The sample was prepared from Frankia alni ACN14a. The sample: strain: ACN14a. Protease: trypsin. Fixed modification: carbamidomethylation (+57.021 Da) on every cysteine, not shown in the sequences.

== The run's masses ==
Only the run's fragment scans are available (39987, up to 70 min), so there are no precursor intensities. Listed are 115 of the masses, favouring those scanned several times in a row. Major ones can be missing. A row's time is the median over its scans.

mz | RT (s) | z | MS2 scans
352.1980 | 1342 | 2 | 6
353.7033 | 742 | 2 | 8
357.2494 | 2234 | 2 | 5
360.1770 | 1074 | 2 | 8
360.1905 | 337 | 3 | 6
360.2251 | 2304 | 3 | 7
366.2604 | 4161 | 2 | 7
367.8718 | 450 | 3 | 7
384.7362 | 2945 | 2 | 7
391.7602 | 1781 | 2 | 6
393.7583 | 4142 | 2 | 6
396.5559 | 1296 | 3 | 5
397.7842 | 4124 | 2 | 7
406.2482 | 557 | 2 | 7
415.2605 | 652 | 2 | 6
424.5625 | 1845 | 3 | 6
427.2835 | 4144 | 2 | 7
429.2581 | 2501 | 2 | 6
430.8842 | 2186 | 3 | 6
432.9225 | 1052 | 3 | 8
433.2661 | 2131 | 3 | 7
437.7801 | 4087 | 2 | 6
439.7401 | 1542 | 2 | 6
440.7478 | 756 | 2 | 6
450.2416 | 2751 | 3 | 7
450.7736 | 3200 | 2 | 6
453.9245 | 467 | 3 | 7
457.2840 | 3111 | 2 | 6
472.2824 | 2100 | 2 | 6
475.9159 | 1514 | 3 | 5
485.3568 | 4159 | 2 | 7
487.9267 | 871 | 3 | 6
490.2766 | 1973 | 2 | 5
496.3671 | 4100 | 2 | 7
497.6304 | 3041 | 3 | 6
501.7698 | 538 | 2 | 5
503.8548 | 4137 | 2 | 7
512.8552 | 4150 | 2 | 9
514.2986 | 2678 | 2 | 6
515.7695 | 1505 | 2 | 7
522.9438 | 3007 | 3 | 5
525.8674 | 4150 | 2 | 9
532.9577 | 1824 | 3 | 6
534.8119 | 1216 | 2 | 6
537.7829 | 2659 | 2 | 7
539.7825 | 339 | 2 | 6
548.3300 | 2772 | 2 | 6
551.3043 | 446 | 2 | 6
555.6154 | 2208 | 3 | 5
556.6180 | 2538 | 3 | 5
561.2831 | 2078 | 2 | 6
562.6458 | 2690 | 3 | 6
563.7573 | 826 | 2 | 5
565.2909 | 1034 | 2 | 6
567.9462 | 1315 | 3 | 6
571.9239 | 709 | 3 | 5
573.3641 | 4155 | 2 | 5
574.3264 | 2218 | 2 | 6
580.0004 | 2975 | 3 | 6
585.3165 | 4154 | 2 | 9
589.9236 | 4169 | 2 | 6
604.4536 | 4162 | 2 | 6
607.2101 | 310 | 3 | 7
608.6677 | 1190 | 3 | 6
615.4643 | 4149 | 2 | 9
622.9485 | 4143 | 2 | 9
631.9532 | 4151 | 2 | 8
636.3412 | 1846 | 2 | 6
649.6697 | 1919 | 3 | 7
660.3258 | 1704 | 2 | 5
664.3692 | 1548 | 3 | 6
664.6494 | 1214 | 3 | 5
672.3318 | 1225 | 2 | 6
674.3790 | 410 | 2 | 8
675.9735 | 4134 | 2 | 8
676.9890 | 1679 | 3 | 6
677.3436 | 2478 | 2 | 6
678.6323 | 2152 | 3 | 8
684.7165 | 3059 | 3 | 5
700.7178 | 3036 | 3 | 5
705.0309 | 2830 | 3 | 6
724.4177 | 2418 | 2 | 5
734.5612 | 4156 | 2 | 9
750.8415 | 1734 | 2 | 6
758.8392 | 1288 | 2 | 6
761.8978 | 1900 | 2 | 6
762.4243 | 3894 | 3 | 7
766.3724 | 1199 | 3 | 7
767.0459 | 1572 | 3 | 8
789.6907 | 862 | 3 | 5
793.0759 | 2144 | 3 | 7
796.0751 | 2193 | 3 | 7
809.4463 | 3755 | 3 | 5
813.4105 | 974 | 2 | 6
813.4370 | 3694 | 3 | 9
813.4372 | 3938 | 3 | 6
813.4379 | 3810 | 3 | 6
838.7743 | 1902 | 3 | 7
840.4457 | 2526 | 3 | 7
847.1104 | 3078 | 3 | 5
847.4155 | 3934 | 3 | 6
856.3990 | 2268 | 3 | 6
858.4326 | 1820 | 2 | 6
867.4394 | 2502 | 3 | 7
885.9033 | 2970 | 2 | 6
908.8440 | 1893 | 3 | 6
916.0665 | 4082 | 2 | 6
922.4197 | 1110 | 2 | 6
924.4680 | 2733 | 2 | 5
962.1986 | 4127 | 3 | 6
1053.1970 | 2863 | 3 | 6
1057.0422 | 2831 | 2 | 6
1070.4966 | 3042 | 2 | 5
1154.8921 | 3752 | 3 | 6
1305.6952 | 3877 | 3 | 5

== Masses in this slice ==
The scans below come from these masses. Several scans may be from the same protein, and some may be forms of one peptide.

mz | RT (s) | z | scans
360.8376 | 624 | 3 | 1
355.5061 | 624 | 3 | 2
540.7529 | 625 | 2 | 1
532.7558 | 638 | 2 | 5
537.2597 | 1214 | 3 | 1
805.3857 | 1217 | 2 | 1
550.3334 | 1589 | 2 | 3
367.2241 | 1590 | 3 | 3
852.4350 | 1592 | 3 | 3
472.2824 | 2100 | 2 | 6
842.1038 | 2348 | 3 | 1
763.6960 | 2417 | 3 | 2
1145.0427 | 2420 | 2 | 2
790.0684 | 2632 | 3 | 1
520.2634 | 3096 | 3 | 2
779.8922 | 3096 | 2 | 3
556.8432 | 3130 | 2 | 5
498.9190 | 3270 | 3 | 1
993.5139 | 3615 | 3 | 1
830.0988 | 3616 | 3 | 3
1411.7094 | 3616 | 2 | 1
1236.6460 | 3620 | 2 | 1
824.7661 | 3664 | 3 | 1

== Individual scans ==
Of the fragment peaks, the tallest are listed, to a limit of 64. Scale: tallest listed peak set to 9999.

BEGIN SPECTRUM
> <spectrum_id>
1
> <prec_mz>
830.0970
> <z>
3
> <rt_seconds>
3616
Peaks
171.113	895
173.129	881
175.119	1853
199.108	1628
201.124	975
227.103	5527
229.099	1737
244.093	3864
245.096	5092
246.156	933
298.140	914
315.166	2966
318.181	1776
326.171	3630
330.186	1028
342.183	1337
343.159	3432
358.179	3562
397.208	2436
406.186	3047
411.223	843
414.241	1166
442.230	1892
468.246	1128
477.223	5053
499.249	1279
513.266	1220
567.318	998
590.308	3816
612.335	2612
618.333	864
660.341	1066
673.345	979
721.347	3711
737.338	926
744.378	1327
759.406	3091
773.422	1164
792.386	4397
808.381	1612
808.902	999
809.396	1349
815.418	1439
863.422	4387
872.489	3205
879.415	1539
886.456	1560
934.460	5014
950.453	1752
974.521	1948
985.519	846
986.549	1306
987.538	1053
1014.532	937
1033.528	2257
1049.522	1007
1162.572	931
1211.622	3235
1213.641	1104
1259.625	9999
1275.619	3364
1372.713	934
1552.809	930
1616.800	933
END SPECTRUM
Ranked matches:
1. AGDVVGIFLPM[Oxidation]IPEVAAAMLACAR (99%)
From: Acetate--CoA ligase (acs, Q0RDF8)
Fragment assignments: 175.12 is y1; 246.16 is y2; 406.19 is y3; 477.22 is y4; 590.31 is y5; 721.35 is y6; 792.39 is y7; 863.42 is y8; 934.46 is y9; 1033.53 is y10; 1162.57 is y11; 1259.63 is y12; 1372.71 is y13; 1616.80 is y15; 808.90 is y15 2+; 244.09 is b3; 343.16 is b4; 442.23 is b5; 499.25 is b6; 612.34 is b7; 759.41 is b8; 872.49 is b9; 315.17 is a4; 171.11 is int. GI; 199.11 is int. PE-CO; 227.10 is int. PE; 245.10 is int. PM[Oxidation]; 318.18 is int. GIF; 326.17 is int. PEV; 358.18 is int. LPM[Oxidation]; 397.21 is int. PEVA; 468.25 is int. PEVAA

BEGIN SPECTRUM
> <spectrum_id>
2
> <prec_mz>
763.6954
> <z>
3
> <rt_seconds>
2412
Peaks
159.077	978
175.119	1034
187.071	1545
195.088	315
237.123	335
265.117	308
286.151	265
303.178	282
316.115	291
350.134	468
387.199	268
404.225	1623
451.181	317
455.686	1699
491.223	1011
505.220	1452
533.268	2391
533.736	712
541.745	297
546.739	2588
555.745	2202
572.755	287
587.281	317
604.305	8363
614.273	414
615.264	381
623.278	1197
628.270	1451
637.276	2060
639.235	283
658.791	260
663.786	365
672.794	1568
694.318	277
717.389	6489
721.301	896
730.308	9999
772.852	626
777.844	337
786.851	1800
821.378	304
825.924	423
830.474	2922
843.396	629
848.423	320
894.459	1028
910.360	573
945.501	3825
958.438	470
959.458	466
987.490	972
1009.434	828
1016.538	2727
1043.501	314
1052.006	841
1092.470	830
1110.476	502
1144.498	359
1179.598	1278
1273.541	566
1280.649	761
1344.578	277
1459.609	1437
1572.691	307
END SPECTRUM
Ranked matches:
1. GEEGEHRDVTYADLLAETQR (99%)
From: Acetate--CoA ligase (acs, Q0RDF8)
Fragment assignments: 175.12 is y1; 303.18 is y2; 404.23 is y3; 533.27 is y4; 604.31 is y5; 717.39 is y6; 830.47 is y7; 945.50 is y8; 1016.54 is y9; 1179.60 is y10; 1280.65 is y11; 825.92 is y14 2+; 894.46 is y15 2+; 987.49 is y17 2+; 1052.01 is y18 2+; 187.07 is b2; 316.12 is b3; 639.24 is b6; 910.36 is b8; 455.69 is b8 2+; 1009.43 is b9; 505.22 is b9 2+; 1110.48 is b10; 555.75 is b10 2+; 1273.54 is b11; 637.28 is b11 2+; 1344.58 is b12; 672.79 is b12 2+; 1459.61 is b13; 730.31 is b13 2+; 1572.69 is b14; 786.85 is b14 2+; 843.40 is b15 2+; 286.15 is y2-NH3; 387.20 is y3-NH3; 587.28 is y5-NH3; 1043.50 is y18-NH3 2+; 1092.47 is b10-H2O; 546.74 is b10-H2O 2+; 628.27 is b11-H2O 2+; 663.79 is b12-H2O 2+; 721.30 is b13-H2O 2+; 777.84 is b14-H2O 2+; 159.08 is a2; 237.12 is int. TY-CO; 265.12 is int. TY; 350.13 is int. YAD; 451.18 is int. TYAD

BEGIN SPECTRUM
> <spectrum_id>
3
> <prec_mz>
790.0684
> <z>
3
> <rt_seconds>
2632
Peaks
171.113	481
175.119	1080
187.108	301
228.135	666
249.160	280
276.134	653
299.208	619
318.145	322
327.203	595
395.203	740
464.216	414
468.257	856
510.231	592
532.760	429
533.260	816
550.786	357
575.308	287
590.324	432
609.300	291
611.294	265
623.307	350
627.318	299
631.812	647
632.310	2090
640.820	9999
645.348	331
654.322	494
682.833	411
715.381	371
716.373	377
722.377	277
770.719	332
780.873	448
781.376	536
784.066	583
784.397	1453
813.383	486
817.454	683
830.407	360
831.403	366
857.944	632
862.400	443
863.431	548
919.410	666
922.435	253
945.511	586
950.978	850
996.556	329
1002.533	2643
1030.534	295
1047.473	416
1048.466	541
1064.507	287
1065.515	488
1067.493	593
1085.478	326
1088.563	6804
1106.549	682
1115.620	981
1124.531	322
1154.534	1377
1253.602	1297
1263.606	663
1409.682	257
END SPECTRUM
Ranked matches:
1. RPVDADRAAAAADPQAFWAAAAR (90%)
From: Acetate--CoA ligase (acs, Q0RDF8)
Fragment assignments: 175.12 is y1; 645.35 is y6; 1088.56 is y10; 857.94 is y17 2+; 950.98 is y19 2+; 1106.55 is y22 2+; 468.26 is b4; 654.32 is b6; 640.82 is b13 2+; 1263.61 is b13-NH3; 631.81 is b13-H2O 2+; 632.31 is b13-NH3 2+; 784.07 is prec-H2O 3+; 784.40 is prec-NH3 3+

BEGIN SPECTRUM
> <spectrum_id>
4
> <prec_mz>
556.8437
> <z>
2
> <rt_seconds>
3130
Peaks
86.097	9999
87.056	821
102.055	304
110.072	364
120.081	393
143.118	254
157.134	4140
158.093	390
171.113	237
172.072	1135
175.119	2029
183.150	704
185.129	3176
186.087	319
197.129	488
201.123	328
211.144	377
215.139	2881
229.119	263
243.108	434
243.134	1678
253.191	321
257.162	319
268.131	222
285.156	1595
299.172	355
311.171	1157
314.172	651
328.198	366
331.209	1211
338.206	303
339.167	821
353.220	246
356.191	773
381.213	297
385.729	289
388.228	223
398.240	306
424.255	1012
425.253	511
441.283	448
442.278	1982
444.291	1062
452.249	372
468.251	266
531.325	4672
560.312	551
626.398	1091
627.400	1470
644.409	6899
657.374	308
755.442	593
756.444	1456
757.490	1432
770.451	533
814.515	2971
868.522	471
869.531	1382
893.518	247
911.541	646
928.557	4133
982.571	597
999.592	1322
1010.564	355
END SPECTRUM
Ranked matches:
1. LANGLLSLGVR (99%)
From: Acetate--CoA ligase (acs, Q0RDF8)
Fragment assignments: 175.12 is y1; 331.21 is y3; 444.29 is y4; 531.33 is y5; 644.41 is y6; 757.49 is y7; 814.52 is y8; 928.56 is y9; 999.59 is y10; 185.13 is b2; 299.17 is b3; 356.19 is b4; 158.09 is y1-NH3; 257.16 is y2-NH3; 626.40 is y6-H2O; 982.57 is y10-NH3; 339.17 is b4-NH3; 452.25 is b5-NH3; 157.13 is a2; 328.20 is a4; 143.12 is int. GL-CO; 171.11 is int. GL; 172.07 is int. NG; 186.09 is int. AN; 201.12 is int. LS; 243.11 is int. ANG; 285.16 is int. NGL; 398.24 is int. NGLL; 86.10 is imm L/I; 87.06 is imm N

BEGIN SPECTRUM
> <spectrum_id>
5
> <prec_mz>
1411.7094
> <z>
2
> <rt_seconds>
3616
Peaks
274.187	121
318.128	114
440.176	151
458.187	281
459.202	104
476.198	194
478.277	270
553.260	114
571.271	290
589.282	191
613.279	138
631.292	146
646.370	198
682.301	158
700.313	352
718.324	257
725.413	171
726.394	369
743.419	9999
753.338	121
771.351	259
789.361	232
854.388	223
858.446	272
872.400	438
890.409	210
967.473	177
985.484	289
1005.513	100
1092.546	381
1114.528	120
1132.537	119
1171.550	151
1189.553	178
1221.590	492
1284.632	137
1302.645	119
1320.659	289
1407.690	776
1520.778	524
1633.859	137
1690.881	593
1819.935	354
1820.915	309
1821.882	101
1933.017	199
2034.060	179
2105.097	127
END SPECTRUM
Ranked matches:
1. SATTDLEATLEGLLSVESFDPPAGFVR (99%)
From: Acetate--CoA ligase (acs, Q0RDF8)
Fragment assignments: 274.19 is y2; 478.28 is y4; 646.37 is y6; 743.42 is y7; 858.45 is y8; 1005.51 is y9; 1092.55 is y10; 1221.59 is y11; 1320.66 is y12; 1407.69 is y13; 1520.78 is y14; 1633.86 is y15; 1690.88 is y16; 1819.94 is y17; 1933.02 is y18; 2034.06 is y19; 2105.10 is y20; 476.20 is b5; 589.28 is b6; 718.32 is b7; 789.36 is b8; 890.41 is b9; 1132.54 is b11; 1189.55 is b12; 1302.65 is b13; 726.39 is y7-NH3; 458.19 is b5-H2O; 571.27 is b6-H2O; 700.31 is b7-H2O; 771.35 is b8-H2O; 872.40 is b9-H2O; 985.48 is b10-H2O; 1114.53 is b11-H2O; 1171.55 is b12-H2O; 1284.63 is b13-H2O; 318.13 is int. TTD

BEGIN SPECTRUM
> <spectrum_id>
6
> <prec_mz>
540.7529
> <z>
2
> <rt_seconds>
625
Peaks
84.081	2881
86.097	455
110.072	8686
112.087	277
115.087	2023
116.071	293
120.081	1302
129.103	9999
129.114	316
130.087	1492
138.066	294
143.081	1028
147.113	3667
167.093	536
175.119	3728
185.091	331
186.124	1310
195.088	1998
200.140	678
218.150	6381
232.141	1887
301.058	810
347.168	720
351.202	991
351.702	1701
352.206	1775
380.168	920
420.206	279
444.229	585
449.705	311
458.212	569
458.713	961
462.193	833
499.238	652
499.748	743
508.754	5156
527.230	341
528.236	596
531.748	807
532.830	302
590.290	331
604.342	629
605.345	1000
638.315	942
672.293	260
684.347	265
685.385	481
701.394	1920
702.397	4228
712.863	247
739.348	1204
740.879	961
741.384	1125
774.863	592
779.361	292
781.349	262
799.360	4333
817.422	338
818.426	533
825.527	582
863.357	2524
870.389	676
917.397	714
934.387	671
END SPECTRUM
Ranked matches:
1. ERM[Oxidation]EVSDAK (90%)
From: Acetate--CoA ligase (acs, Q0RDF8)
Fragment assignments: 147.11 is y1; 218.15 is y2; 420.21 is y4; 863.36 is b7; 934.39 is b8; 129.10 is y1-H2O; 130.09 is y1-NH3; 200.14 is y2-H2O; 799.36 is b7-CH4SO; 508.75 is prec-CH4SO 2+; 531.75 is prec-H2O 2+; 84.08 is imm K-NH3; 112.09 is imm R-NH3; 129.11 is imm R

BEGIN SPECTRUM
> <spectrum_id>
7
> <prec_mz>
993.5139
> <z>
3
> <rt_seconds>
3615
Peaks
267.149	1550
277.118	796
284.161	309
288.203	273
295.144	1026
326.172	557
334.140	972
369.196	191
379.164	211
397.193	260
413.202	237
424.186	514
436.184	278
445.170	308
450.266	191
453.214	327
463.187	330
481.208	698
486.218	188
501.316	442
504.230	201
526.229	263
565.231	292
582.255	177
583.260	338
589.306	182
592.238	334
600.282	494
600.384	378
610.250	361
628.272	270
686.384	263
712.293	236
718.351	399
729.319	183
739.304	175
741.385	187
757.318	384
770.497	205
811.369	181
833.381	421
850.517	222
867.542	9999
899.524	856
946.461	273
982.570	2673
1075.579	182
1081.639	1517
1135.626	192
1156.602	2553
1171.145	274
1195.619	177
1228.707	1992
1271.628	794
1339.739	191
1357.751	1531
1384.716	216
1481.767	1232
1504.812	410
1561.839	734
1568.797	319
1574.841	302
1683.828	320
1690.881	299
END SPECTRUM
Ranked matches:
1. SATTDLEATLEGLLSVESFDPPAGFVRR (55%)
From: Acetate--CoA ligase (acs, Q0RDF8), if the peptide is right
Fragment assignments: 899.52 is y8; 450.27 is y8 2+; 1195.62 is y22 2+

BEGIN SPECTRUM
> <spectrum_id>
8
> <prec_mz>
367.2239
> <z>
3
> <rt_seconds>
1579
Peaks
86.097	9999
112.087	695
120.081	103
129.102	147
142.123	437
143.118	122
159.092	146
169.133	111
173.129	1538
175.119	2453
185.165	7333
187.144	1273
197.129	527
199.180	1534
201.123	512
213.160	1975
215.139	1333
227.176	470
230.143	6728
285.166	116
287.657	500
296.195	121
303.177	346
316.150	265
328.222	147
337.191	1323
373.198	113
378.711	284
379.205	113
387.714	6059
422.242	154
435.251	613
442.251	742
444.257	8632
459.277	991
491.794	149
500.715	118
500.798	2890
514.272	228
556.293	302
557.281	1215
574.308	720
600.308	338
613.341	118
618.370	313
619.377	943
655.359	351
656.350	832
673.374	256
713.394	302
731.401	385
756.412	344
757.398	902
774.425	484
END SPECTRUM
Ranked matches:
1. VLITVDGARR (99%)
From: Acetate--CoA ligase (acs, Q0RDF8)
Fragment assignments: 175.12 is y1; 459.28 is y4; 230.14 is y4 2+; 574.31 is y5; 287.66 is y5 2+; 673.37 is y6; 337.19 is y6 2+; 774.43 is y7; 387.71 is y7 2+; 444.26 is y8 2+; 500.80 is y9 2+; 213.16 is b2; 442.25 is y4-NH3; 556.29 is y5-H2O; 557.28 is y5-NH3; 655.36 is y6-H2O; 656.35 is y6-NH3; 756.41 is y7-H2O; 757.40 is y7-NH3; 378.71 is y7-H2O 2+; 379.21 is y7-NH3 2+; 435.25 is y8-H2O 2+; 491.79 is y9-H2O 2+; 185.17 is a2; 173.13 is int. TV-CO; 187.14 is int. IT-CO; 197.13 is int. IT-H2O; 199.18 is int. LI-CO; 201.12 is int. TV; 215.14 is int. IT; 227.18 is int. LI; 285.17 is int. GAR; 316.15 is int. TVD; 328.22 is int. LIT; 86.10 is imm L/I; 112.09 is imm R-NH3

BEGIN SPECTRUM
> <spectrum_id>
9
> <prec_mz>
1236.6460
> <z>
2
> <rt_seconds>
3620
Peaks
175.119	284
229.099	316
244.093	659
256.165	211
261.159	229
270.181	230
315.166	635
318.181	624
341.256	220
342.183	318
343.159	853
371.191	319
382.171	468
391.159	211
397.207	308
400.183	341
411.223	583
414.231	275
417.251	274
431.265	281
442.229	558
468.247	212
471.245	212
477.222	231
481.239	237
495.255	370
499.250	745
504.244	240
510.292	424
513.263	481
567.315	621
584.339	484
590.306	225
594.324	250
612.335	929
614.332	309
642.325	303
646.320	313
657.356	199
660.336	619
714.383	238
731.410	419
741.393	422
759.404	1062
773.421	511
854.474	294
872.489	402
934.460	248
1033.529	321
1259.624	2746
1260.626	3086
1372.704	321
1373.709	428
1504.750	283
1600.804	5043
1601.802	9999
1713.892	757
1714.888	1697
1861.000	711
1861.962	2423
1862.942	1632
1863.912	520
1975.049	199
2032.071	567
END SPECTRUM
Compared with scan 1, this peptide measures about 15.99 Da lighter. The peaks in common include scan 1's b9, y1, y4, y5, y9, y10, y12 and y13. Shifted by that mass: that scan's y15 to 1600.80.
Ranked matches:
1. AGDVVGIFLPMIPEVAAAMLACAR (99%)
From: Acetate--CoA ligase (acs, Q0RDF8)
Fragment assignments: 175.12 is y1; 477.22 is y4; 590.31 is y5; 934.46 is y9; 1033.53 is y10; 1259.62 is y12; 1372.70 is y13; 1600.80 is y15; 1713.89 is y16; 244.09 is b3; 343.16 is b4; 442.23 is b5; 499.25 is b6; 612.34 is b7; 759.40 is b8; 872.49 is b9; 481.24 is b6-H2O; 594.32 is b7-H2O; 741.39 is b8-H2O; 854.47 is b9-H2O; 315.17 is a4; 414.23 is a5; 584.34 is a7; 731.41 is a8; 256.17 is int. VVG; 270.18 is int. VGI; 318.18 is int. GIF; 342.18 is int. LPM; 371.19 is int. GDVV; 397.21 is int. PEVA; 417.25 is int. VGIF; 431.27 is int. GIFL; 468.25 is int. PEVAA; 1260.63 is y12 isotope; 1373.71 is y13 isotope

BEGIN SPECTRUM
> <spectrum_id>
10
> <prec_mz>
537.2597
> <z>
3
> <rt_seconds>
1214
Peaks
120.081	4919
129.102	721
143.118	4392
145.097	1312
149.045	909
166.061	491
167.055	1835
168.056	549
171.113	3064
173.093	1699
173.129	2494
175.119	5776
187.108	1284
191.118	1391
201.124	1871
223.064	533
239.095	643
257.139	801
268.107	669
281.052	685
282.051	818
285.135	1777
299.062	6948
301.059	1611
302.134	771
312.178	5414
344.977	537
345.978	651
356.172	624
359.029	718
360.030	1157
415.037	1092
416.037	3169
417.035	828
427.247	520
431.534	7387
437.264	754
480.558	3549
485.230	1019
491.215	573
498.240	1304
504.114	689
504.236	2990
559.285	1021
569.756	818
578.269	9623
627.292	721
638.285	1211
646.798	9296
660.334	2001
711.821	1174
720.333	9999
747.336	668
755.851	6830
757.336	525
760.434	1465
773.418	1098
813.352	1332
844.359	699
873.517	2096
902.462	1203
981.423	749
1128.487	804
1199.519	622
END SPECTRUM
Ranked matches:
1. VAFHWRGEEGEHR (99%)
From: Acetate--CoA ligase (acs, Q0RDF8)
Fragment assignments: 175.12 is y1; 312.18 is y2; 498.24 is y4; 813.35 is y7; 485.23 is y8 2+; 578.27 is y9 2+; 646.80 is y10 2+; 431.53 is y10 3+; 720.33 is y11 2+; 480.56 is y11 3+; 755.85 is y12 2+; 504.24 is y12 3+; 171.11 is b2; 569.76 is y9-NH3 2+; 638.29 is y10-NH3 2+; 711.82 is y11-NH3 2+; 747.34 is y12-NH3 2+; 143.12 is a2; 257.14 is int. FH-CO; 285.14 is int. FH; 356.17 is int. AFH; 120.08 is imm F
Another precursor seems to contribute: TAELTGETPR, 2+, precursor 537.78. Ions: 173.09 is b2; 302.13 is b3; 559.29 is y5; 660.33 is y6; 773.42 is y7; 902.46 is y8

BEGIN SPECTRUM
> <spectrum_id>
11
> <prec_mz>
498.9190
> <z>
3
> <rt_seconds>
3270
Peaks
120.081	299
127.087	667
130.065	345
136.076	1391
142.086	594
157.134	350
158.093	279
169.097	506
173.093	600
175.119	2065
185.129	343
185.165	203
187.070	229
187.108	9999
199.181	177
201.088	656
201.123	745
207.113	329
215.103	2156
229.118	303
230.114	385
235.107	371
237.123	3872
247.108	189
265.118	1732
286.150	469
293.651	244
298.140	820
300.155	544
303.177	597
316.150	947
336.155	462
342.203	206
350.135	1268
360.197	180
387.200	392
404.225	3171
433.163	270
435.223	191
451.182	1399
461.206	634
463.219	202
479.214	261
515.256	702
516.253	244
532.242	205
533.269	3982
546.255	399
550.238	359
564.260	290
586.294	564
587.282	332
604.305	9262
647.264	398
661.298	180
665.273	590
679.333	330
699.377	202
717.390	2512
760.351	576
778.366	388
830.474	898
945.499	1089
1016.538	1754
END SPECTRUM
Against scan 2, this peptide measures about 794.33 Da lighter. The peaks in common include scan 2's y2, y3, y4, y5, y6, y7, y8 and y9. Shifted by that mass: scan 2's b9 to 215.10 (b2 here), b10 to 316.15 (b3 here), b11 to 479.21 (b4 here), b13 to 665.27 (b6 here), b14 to 778.37 (b7 here).
Ranked matches:
1. DVTYADLLAETQR (99%)
From: Acetate--CoA ligase (acs, Q0RDF8)
Fragment assignments: 175.12 is y1; 303.18 is y2; 404.23 is y3; 533.27 is y4; 604.31 is y5; 717.39 is y6; 830.47 is y7; 945.50 is y8; 1016.54 is y9; 215.10 is b2; 316.15 is b3; 479.21 is b4; 665.27 is b6; 778.37 is b7; 158.09 is y1-NH3; 286.15 is y2-NH3; 387.20 is y3-NH3; 515.26 is y4-H2O; 586.29 is y5-H2O; 587.28 is y5-NH3; 293.65 is y5-H2O 2+; 699.38 is y6-H2O; 298.14 is b3-H2O; 461.21 is b4-H2O; 532.24 is b5-H2O; 647.26 is b6-H2O; 760.35 is b7-H2O; 187.11 is a2; 157.13 is int. LA-CO; 173.09 is int. AE-CO; 185.13 is int. LA; 187.07 is int. AD; 201.09 is int. AE; 201.12 is int. VT; 207.11 is int. YA-CO; 229.12 is int. DL; 230.11 is int. TQ; 235.11 is int. YA; 237.12 is int. TY-CO; 247.11 is int. TY-H2O; 265.12 is int. TY; 300.16 is int. ADL; 336.16 is int. TYA; 342.20 is int. DLL; 350.14 is int. YAD; 435.22 is int. VTYA; 451.18 is int. TYAD; 463.22 is int. YADL; 136.08 is imm Y

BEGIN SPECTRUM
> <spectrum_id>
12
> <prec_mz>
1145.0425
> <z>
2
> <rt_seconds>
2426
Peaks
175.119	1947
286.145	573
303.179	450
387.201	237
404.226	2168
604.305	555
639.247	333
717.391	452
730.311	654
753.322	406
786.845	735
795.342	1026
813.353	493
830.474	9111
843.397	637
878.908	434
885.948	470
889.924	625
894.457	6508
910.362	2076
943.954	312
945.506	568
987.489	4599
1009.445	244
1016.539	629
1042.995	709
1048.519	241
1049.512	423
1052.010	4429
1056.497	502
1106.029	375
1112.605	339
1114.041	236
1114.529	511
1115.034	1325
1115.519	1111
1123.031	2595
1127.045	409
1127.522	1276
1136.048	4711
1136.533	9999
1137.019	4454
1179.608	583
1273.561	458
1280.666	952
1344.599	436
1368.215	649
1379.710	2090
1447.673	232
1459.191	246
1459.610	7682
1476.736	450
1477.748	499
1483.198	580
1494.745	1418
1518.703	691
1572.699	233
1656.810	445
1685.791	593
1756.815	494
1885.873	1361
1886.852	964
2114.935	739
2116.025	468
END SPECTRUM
The same neutral mass as scan 2, at another charge and at about the same time. Recurring here: that scan's y7, y8, y9, y10, y11, y15 2+, y17 2+ and y18 2+.
Ranked matches:
1. GEEGEHRDVTYADLLAETQR (99%)
From: Acetate--CoA ligase (acs, Q0RDF8)
Fragment assignments: 175.12 is y1; 303.18 is y2; 404.23 is y3; 604.31 is y5; 717.39 is y6; 830.47 is y7; 945.51 is y8; 1016.54 is y9; 1179.61 is y10; 1280.67 is y11; 1379.71 is y12; 1494.75 is y13; 894.46 is y15 2+; 987.49 is y17 2+; 1052.01 is y18 2+; 639.25 is b6; 795.34 is b7; 910.36 is b8; 1009.45 is b9; 1273.56 is b11; 1344.60 is b12; 1459.61 is b13; 730.31 is b13 2+; 1572.70 is b14; 786.85 is b14 2+; 1685.79 is b15; 843.40 is b15 2+; 1756.82 is b16; 878.91 is b16 2+; 1885.87 is b17; 387.20 is y3-NH3; 1476.74 is y13-H2O; 885.95 is y15-NH3 2+; 1043.00 is y18-H2O 2+; 1136.05 is prec-H2O 2+; 1136.53 is prec-NH3 2+; 1477.75 is y13-H2O isotope

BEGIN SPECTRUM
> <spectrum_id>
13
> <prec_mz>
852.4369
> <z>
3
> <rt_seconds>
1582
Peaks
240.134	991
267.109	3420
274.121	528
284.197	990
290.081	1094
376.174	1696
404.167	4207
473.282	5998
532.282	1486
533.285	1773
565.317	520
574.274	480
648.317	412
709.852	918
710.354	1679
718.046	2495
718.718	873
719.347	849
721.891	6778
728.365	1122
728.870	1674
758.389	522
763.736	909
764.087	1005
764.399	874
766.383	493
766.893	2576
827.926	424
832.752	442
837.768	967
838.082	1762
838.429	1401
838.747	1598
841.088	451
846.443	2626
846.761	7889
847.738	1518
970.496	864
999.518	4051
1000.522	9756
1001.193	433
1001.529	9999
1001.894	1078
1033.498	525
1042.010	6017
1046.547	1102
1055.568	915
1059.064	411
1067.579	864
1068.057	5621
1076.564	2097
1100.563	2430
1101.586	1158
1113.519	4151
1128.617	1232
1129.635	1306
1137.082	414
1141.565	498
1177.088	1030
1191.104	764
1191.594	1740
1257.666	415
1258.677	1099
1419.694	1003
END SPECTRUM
Ranked matches:
1. [Acetyl]-SHHPPFRPDSVRPGGTVTDQAVR (90%)
From: Acetate--CoA ligase (acs, Q0RDF8)
Fragment assignments: 473.28 is y4; 1100.56 is y11; 721.89 is y14 2+; 827.93 is y16 2+; 1076.56 is y20 2+; 718.05 is y20 3+; 763.74 is y21 3+; 267.11 is b2; 404.17 is b3; 1113.52 is b9; 728.37 is b12 2+; 1042.01 is b19 2+; 1141.57 is b21 2+; 1191.10 is b22 2+; 970.50 is y18-H2O 2+; 1068.06 is y20-NH3 2+; 1033.50 is b19-NH3 2+; 376.17 is a3; 846.76 is prec-NH3 3+; 728.87 is b12 2+ isotope

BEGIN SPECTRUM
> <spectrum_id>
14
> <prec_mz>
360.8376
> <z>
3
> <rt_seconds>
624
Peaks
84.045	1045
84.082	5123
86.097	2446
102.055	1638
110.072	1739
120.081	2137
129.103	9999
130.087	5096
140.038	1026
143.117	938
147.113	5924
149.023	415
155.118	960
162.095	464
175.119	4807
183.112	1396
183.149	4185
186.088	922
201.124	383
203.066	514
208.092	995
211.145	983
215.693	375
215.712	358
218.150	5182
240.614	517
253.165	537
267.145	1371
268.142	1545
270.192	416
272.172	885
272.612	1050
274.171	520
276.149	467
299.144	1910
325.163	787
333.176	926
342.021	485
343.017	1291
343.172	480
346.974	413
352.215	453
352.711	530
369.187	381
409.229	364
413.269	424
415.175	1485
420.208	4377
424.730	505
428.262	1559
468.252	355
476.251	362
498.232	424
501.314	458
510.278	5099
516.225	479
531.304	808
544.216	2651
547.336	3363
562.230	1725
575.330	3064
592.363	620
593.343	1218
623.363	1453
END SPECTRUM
The same neutral mass as scan 6, at another charge and at about the same time. Shared peaks include scan 6's y1, y2 and y4.
Ranked matches:
1. ERM[Oxidation]EVSDAK (99%)
From: Acetate--CoA ligase (acs, Q0RDF8)
Fragment assignments: 147.11 is y1; 218.15 is y2; 333.18 is y3; 420.21 is y4; 562.23 is b4; 129.10 is y1-H2O; 130.09 is y1-NH3; 201.12 is y2-NH3; 268.14 is b2-H2O; 369.19 is b3-CH4SO; 415.18 is b3-H2O; 208.09 is b3-H2O 2+; 498.23 is b4-CH4SO; 544.22 is b4-H2O; 272.61 is b4-H2O 2+; 102.06 is a1; 84.05 is imm E-H2O; 84.08 is imm K-NH3

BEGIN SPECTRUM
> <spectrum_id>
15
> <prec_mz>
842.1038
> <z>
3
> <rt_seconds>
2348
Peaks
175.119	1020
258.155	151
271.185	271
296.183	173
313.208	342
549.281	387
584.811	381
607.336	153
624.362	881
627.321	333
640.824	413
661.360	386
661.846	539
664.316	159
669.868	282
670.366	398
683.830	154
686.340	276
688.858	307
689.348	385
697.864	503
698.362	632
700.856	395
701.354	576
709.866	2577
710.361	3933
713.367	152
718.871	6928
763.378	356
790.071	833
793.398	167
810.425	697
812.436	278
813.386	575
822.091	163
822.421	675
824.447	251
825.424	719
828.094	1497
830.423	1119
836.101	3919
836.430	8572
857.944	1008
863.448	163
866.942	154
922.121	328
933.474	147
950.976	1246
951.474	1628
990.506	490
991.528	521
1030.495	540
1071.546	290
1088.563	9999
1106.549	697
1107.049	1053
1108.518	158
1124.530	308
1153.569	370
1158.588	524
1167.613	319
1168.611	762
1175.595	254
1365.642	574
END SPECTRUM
Compared with scan 3, this peptide measures about 156.11 Da heavier. Shared peaks include scan 3's y1, y10, y17 2+, y19 2+ and y22 2+. Moved by the same mass, divided by the ion's charge: that scan's b4 to 624.36 (b5 here), b6 to 810.43 (b7 here), b13 2+ to 718.87 (b14 2+ here).
Ranked matches:
1. RRPVDADRAAAAADPQAFWAAAAR (90%)
From: Acetate--CoA ligase (acs, Q0RDF8)
Fragment assignments: 175.12 is y1; 863.45 is y8; 1088.56 is y10; 857.94 is y17 2+; 950.98 is y19 2+; 1106.55 is y22 2+; 790.07 is y23 3+; 313.21 is b2; 624.36 is b5; 810.43 is b7; 661.36 is b13 2+; 718.87 is b14 2+; 866.94 is b17 2+; 1175.60 is b23 2+; 1071.55 is y10-NH3; 296.18 is b2-NH3; 607.34 is b5-NH3; 793.40 is b7-NH3; 709.87 is b14-H2O 2+; 710.36 is b14-NH3 2+; 822.42 is b16-H2O 2+; 836.10 is prec-H2O 3+; 836.43 is prec-NH3 3+; 951.47 is y19 2+ isotope; 1107.05 is y22 2+ isotope
Another precursor seems to contribute: TRPGIMTGSEKPDYGAVVDICTR, 3+, precursor 841.75. Ions: 258.16 is b2; 549.28 is y4; 763.38 is y6; 990.51 is y9; 1030.50 is b10; 1153.57 is y10; 1158.59 is b11; 1365.64 is y12

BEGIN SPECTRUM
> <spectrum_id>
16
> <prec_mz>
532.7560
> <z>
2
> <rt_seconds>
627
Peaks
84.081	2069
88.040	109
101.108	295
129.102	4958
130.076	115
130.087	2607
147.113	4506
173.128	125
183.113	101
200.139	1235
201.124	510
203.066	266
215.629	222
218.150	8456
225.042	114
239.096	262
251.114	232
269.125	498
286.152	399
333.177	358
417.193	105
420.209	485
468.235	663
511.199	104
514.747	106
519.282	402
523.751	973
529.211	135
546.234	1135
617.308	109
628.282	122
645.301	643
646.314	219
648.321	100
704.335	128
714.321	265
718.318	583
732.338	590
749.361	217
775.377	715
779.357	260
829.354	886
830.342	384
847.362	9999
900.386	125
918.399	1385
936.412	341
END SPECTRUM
Relative to scan 14, this peptide measures about 15.99 Da lighter. The peaks in common include scan 14's y1, y2, y3 and y4. Moved by the same mass: scan 14's b4 to 546.23.
Ranked matches:
1. ERMEVSDAK (99%)
From: Acetate--CoA ligase (acs, Q0RDF8)
Fragment assignments: 147.11 is y1; 218.15 is y2; 333.18 is y3; 420.21 is y4; 519.28 is y5; 648.32 is y6; 779.36 is y7; 468.24 is y8 2+; 286.15 is b2; 417.19 is b3; 546.23 is b4; 645.30 is b5; 732.34 is b6; 847.36 is b7; 918.40 is b8; 129.10 is y1-H2O; 130.09 is y1-NH3; 200.14 is y2-H2O; 201.12 is y2-NH3; 269.13 is b2-NH3; 529.21 is b4-NH3; 628.28 is b5-NH3; 714.32 is b6-H2O; 829.35 is b7-H2O; 830.34 is b7-NH3; 900.39 is b8-H2O; 617.31 is a5; 704.34 is a6; 523.75 is prec-H2O 2+; 203.07 is int. SD; 84.08 is imm K-NH3; 88.04 is imm D; 101.11 is imm K

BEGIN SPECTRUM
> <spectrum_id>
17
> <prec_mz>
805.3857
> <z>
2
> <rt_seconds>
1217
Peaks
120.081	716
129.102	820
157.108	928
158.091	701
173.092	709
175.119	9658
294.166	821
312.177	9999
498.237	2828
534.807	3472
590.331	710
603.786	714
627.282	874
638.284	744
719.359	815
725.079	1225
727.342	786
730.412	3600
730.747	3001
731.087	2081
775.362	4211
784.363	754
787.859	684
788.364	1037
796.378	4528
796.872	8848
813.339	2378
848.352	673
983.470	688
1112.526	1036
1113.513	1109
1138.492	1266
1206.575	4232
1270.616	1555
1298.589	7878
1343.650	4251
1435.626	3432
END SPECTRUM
The same neutral mass as scan 10, at another charge and at about the same time. Recurring here: that scan's y1, y2, y4 and y7.
Ranked matches:
1. VAFHWRGEEGEHR (90%)
From: Acetate--CoA ligase (acs, Q0RDF8)
Fragment assignments: 175.12 is y1; 312.18 is y2; 498.24 is y4; 627.28 is y5; 813.34 is y7; 983.47 is b8; 1112.53 is b9; 1298.59 is b11; 1435.63 is b12; 157.11 is y1-H2O; 158.09 is y1-NH3; 294.17 is y2-H2O; 1138.49 is y9-NH3; 638.28 is y10-NH3 2+; 796.38 is prec-H2O 2+; 796.87 is prec-NH3 2+; 120.08 is imm F

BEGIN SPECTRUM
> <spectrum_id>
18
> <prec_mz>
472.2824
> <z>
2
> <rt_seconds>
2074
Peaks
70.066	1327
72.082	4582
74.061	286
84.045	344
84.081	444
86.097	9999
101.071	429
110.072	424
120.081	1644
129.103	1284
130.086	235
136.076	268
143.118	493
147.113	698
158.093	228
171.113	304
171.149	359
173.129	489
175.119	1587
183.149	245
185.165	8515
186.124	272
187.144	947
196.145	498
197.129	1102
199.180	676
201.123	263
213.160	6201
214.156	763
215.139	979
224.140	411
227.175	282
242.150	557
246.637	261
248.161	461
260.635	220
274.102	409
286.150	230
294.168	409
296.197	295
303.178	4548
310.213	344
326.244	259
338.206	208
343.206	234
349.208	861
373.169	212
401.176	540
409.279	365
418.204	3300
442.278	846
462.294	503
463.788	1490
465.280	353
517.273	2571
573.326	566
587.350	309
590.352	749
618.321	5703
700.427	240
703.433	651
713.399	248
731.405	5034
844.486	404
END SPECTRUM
Compared with scan 8, the neutral mass is about 156.10 Da lighter. Shared peaks include scan 8's b2 and y1. Shifted by that mass: scan 8's y4 to 303.18 (y3 here), y5 to 418.20 (y4 here), y6 to 517.27 (y5 here), y7 to 618.32 (y6 here).
Ranked matches:
1. VLITVDGAR (99%)
From: Acetate--CoA ligase (acs, Q0RDF8)
Fragment assignments: 175.12 is y1; 303.18 is y3; 418.20 is y4; 517.27 is y5; 618.32 is y6; 731.41 is y7; 844.49 is y8; 213.16 is b2; 326.24 is b3; 158.09 is y1-NH3; 286.15 is y3-NH3; 401.18 is y4-NH3; 713.40 is y7-H2O; 409.28 is b4-H2O; 185.17 is a2; 173.13 is int. TV-CO; 187.14 is int. IT-CO; 197.13 is int. IT-H2O; 199.18 is int. LI-CO; 201.12 is int. TV; 215.14 is int. IT; 227.18 is int. LI; 373.17 is int. TVDG; 72.08 is imm V; 74.06 is imm T; 86.10 is imm L/I
Another precursor seems to contribute: QLIQITTK, 2+, precursor 472.79. Ions: 147.11 is y1; 242.15 is b2; 248.16 is y2; 349.21 is y3; 462.29 is y4; 590.35 is y5; 703.43 is y6

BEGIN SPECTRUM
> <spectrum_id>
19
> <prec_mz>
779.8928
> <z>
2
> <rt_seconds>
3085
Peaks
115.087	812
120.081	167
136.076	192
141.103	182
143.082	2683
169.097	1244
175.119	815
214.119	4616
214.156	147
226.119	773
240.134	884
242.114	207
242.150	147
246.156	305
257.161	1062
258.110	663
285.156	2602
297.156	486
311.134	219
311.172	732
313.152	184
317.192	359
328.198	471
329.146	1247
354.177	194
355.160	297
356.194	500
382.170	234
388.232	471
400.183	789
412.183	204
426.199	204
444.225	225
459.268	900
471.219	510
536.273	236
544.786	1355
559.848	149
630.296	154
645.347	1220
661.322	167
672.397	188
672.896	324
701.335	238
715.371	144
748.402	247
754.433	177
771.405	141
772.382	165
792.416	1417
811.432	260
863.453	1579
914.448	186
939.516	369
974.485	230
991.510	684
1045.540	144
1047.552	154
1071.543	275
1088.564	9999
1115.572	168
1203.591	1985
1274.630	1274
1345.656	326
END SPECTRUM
Relative to scan 3, the neutral mass is about 809.41 Da lighter. Shared peaks include that scan's y1, y6 and y10.
Ranked matches:
1. AAAAADPQAFWAAAAR (99%)
From: Acetate--CoA ligase (acs, Q0RDF8)
Fragment assignments: 175.12 is y1; 246.16 is y2; 317.19 is y3; 388.23 is y4; 459.27 is y5; 645.35 is y6; 792.42 is y7; 863.45 is y8; 991.51 is y9; 1088.56 is y10; 544.79 is y10 2+; 1203.59 is y11; 1274.63 is y12; 1345.66 is y13; 143.08 is b2; 214.12 is b3; 285.16 is b4; 356.19 is b5; 471.22 is b6; 974.49 is y9-NH3; 1071.54 is y10-NH3; 536.27 is y10-NH3 2+; 115.09 is a2; 257.16 is a4; 328.20 is a5; 226.12 is int. PQ; 258.11 is int. AAD; 297.16 is int. PQA; 329.15 is int. AAAD; 355.16 is int. AADP; 412.18 is int. ADPQ; 444.23 is int. PQAF; 120.08 is imm F

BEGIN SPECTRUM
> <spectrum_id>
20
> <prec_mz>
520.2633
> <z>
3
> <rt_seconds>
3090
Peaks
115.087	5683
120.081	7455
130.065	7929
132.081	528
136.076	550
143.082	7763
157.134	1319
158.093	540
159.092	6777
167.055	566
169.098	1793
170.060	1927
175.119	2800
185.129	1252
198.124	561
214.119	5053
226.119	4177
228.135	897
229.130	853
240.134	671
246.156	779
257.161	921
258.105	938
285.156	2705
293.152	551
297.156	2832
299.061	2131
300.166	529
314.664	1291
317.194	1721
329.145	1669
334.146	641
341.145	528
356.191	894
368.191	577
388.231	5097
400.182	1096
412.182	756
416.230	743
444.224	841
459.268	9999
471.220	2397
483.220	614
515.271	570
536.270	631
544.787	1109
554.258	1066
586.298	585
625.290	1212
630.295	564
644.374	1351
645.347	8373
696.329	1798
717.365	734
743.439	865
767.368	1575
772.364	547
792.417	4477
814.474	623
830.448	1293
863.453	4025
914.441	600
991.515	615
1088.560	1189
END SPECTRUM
Same neutral mass as scan 19, in a different charge state and at about the same time. The peaks in common include scan 19's y4, y5, y6, y7, y8, y9, y10 and y10 2+.
Ranked matches:
1. AAAAADPQAFWAAAAR (99%)
From: Acetate--CoA ligase (acs, Q0RDF8)
Fragment assignments: 175.12 is y1; 246.16 is y2; 317.19 is y3; 388.23 is y4; 459.27 is y5; 645.35 is y6; 792.42 is y7; 863.45 is y8; 991.52 is y9; 1088.56 is y10; 544.79 is y10 2+; 143.08 is b2; 214.12 is b3; 285.16 is b4; 356.19 is b5; 471.22 is b6; 696.33 is b8; 767.37 is b9; 914.44 is b10; 158.09 is y1-NH3; 229.13 is y2-NH3; 300.17 is y3-NH3; 314.66 is y6-NH3 2+; 536.27 is y10-NH3 2+; 115.09 is a2; 257.16 is a4; 198.12 is int. PQ-CO; 226.12 is int. PQ; 297.16 is int. PQA; 329.15 is int. AAAD; 341.15 is int. DPQ; 412.18 is int. ADPQ; 444.22 is int. PQAF; 120.08 is imm F; 159.09 is imm W

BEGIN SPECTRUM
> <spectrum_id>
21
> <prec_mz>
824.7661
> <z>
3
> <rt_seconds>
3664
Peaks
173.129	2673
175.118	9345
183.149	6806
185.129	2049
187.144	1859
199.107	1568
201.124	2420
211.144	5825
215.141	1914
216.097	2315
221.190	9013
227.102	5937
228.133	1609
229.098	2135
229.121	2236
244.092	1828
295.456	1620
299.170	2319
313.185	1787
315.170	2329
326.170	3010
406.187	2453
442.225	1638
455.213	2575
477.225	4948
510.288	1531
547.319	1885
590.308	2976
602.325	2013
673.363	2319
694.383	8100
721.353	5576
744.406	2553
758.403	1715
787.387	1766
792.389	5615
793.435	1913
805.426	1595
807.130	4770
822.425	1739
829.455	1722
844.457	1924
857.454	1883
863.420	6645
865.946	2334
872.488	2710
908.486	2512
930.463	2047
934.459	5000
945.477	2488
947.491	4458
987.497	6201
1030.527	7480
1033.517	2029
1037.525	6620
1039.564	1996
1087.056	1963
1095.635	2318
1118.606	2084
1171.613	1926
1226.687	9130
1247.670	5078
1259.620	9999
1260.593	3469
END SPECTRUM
Same neutral mass as scan 9, at another charge. Shared peaks include scan 9's b5, b9, y1, y4, y5, y9, y10 and y12.
Ranked matches:
1. AGDVVGIFLPMIPEVAAAMLACAR (99%)
From: Acetate--CoA ligase (acs, Q0RDF8)
Fragment assignments: 175.12 is y1; 406.19 is y3; 477.23 is y4; 590.31 is y5; 721.35 is y6; 792.39 is y7; 863.42 is y8; 934.46 is y9; 1033.52 is y10; 1259.62 is y12; 857.45 is y16 2+; 244.09 is b3; 442.23 is b5; 872.49 is b9; 216.10 is a3; 313.19 is int. VAAA; 326.17 is int. PEV

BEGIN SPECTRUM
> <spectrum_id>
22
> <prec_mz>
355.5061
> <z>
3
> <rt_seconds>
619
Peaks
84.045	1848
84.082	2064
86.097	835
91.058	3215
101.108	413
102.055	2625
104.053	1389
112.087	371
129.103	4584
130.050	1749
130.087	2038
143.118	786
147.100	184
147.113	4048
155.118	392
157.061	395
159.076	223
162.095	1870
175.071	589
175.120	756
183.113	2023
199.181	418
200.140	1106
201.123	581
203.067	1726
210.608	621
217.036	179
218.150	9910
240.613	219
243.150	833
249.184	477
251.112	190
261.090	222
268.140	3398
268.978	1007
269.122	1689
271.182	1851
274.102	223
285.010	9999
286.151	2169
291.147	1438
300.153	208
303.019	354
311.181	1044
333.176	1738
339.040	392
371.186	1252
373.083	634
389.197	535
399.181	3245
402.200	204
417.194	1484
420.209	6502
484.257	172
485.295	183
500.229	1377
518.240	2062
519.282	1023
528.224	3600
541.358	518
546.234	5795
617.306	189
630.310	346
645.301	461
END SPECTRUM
Same neutral mass as scan 16, in a different charge state and at about the same time. The peaks in common include scan 16's b3, b4, b5, y1, y2, y3, y4 and y5.
Ranked matches:
1. ERMEVSDAK (99%)
From: Acetate--CoA ligase (acs, Q0RDF8)
Fragment assignments: 147.11 is y1; 218.15 is y2; 333.18 is y3; 420.21 is y4; 210.61 is y4 2+; 519.28 is y5; 286.15 is b2; 417.19 is b3; 546.23 is b4; 645.30 is b5; 129.10 is y1-H2O; 130.09 is y1-NH3; 200.14 is y2-H2O; 201.12 is y2-NH3; 402.20 is y4-H2O; 630.31 is y6-H2O; 268.14 is b2-H2O; 269.12 is b2-NH3; 399.18 is b3-H2O; 528.22 is b4-H2O; 102.06 is a1; 389.20 is a3; 518.24 is a4; 617.31 is a5; 175.07 is int. SD-CO; 203.07 is int. SD; 261.09 is int. ME; 274.10 is int. SDA; 84.05 is imm E-H2O; 84.08 is imm K-NH3; 101.11 is imm K; 104.05 is imm M; 112.09 is imm R-NH3

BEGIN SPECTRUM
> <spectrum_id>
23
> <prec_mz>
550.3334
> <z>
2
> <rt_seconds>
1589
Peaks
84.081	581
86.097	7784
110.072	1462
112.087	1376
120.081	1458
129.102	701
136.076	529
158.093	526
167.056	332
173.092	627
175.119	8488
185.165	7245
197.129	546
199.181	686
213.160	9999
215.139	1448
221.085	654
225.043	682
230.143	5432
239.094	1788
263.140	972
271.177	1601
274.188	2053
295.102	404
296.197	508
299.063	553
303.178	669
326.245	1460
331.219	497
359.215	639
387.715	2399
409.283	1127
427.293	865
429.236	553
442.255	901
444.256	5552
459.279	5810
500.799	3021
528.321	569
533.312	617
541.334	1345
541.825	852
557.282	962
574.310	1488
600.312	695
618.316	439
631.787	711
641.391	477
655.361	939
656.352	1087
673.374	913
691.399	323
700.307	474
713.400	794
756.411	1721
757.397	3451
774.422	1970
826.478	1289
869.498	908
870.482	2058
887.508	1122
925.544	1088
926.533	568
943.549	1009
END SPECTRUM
Same neutral mass as scan 8, in a different charge state and at about the same time. The peaks in common include that scan's y1, y4, y5, y6, y7, y7 2+, y8 2+ and y9 2+.
Ranked matches:
1. VLITVDGARR (99%)
From: Acetate--CoA ligase (acs, Q0RDF8)
Fragment assignments: 175.12 is y1; 331.22 is y2; 459.28 is y4; 574.31 is y5; 673.37 is y6; 774.42 is y7; 387.72 is y7 2+; 887.51 is y8; 444.26 is y8 2+; 500.80 is y9 2+; 213.16 is b2; 326.25 is b3; 427.29 is b4; 641.39 is b6; 925.54 is b9; 158.09 is y1-NH3; 442.26 is y4-NH3; 557.28 is y5-NH3; 655.36 is y6-H2O; 656.35 is y6-NH3; 756.41 is y7-H2O; 757.40 is y7-NH3; 869.50 is y8-H2O; 870.48 is y8-NH3; 409.28 is b4-H2O; 185.17 is a2; 541.33 is prec-H2O 2+; 541.83 is prec-NH3 2+; 197.13 is int. IT-H2O; 215.14 is int. IT; 429.24 is int. ITVD; 86.10 is imm L/I; 112.09 is imm R-NH3

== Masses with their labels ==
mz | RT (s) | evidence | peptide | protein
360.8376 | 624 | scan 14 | ERM[Oxidation]EVSDAK | acs
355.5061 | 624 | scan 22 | ERMEVSDAK | acs
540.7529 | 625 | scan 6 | ERM[Oxidation]EVSDAK | acs
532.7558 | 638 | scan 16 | ERMEVSDAK | acs
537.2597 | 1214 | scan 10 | VAFHWRGEEGEHR | acs
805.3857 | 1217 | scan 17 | VAFHWRGEEGEHR | acs
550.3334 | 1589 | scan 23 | VLITVDGARR | acs
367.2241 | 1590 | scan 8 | VLITVDGARR | acs
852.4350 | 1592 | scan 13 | [Acetyl]-SHHPPFRPDSVRPGGTVTDQAVR | acs
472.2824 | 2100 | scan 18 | VLITVDGAR | acs
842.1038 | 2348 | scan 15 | RRPVDADRAAAAADPQAFWAAAAR | acs
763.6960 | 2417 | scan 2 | GEEGEHRDVTYADLLAETQR | acs
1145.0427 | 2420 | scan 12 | GEEGEHRDVTYADLLAETQR | acs
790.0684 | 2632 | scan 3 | RPVDADRAAAAADPQAFWAAAAR | acs
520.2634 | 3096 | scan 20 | AAAAADPQAFWAAAAR | acs
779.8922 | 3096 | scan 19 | AAAAADPQAFWAAAAR | acs
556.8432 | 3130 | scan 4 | LANGLLSLGVR | acs
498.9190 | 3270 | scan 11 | DVTYADLLAETQR | acs
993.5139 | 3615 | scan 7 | SATTDLEATLEGLLSVESFDPPAGFVRR (uncertain) | acs, if the peptide is right
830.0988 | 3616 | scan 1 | AGDVVGIFLPM[Oxidation]IPEVAAAMLACAR | acs
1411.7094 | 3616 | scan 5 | SATTDLEATLEGLLSVESFDPPAGFVR | acs
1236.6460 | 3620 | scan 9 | AGDVVGIFLPMIPEVAAAMLACAR | acs
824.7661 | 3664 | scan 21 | AGDVVGIFLPMIPEVAAAMLACAR | acs

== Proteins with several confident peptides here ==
- Scans 1, 2, 3, 4, 5, 6, 8, 9, 10, 11, 12, 13, 14, 15, 16, 17, 18, 19, 20, 21, 22 and 23: 13 peptides of Acetate--CoA ligase (acs, Q0RDF8). These scans cover residues 2-24, 36-86, 134-194 and 213-231 of its 692 residues. Scan 7 may belong here too.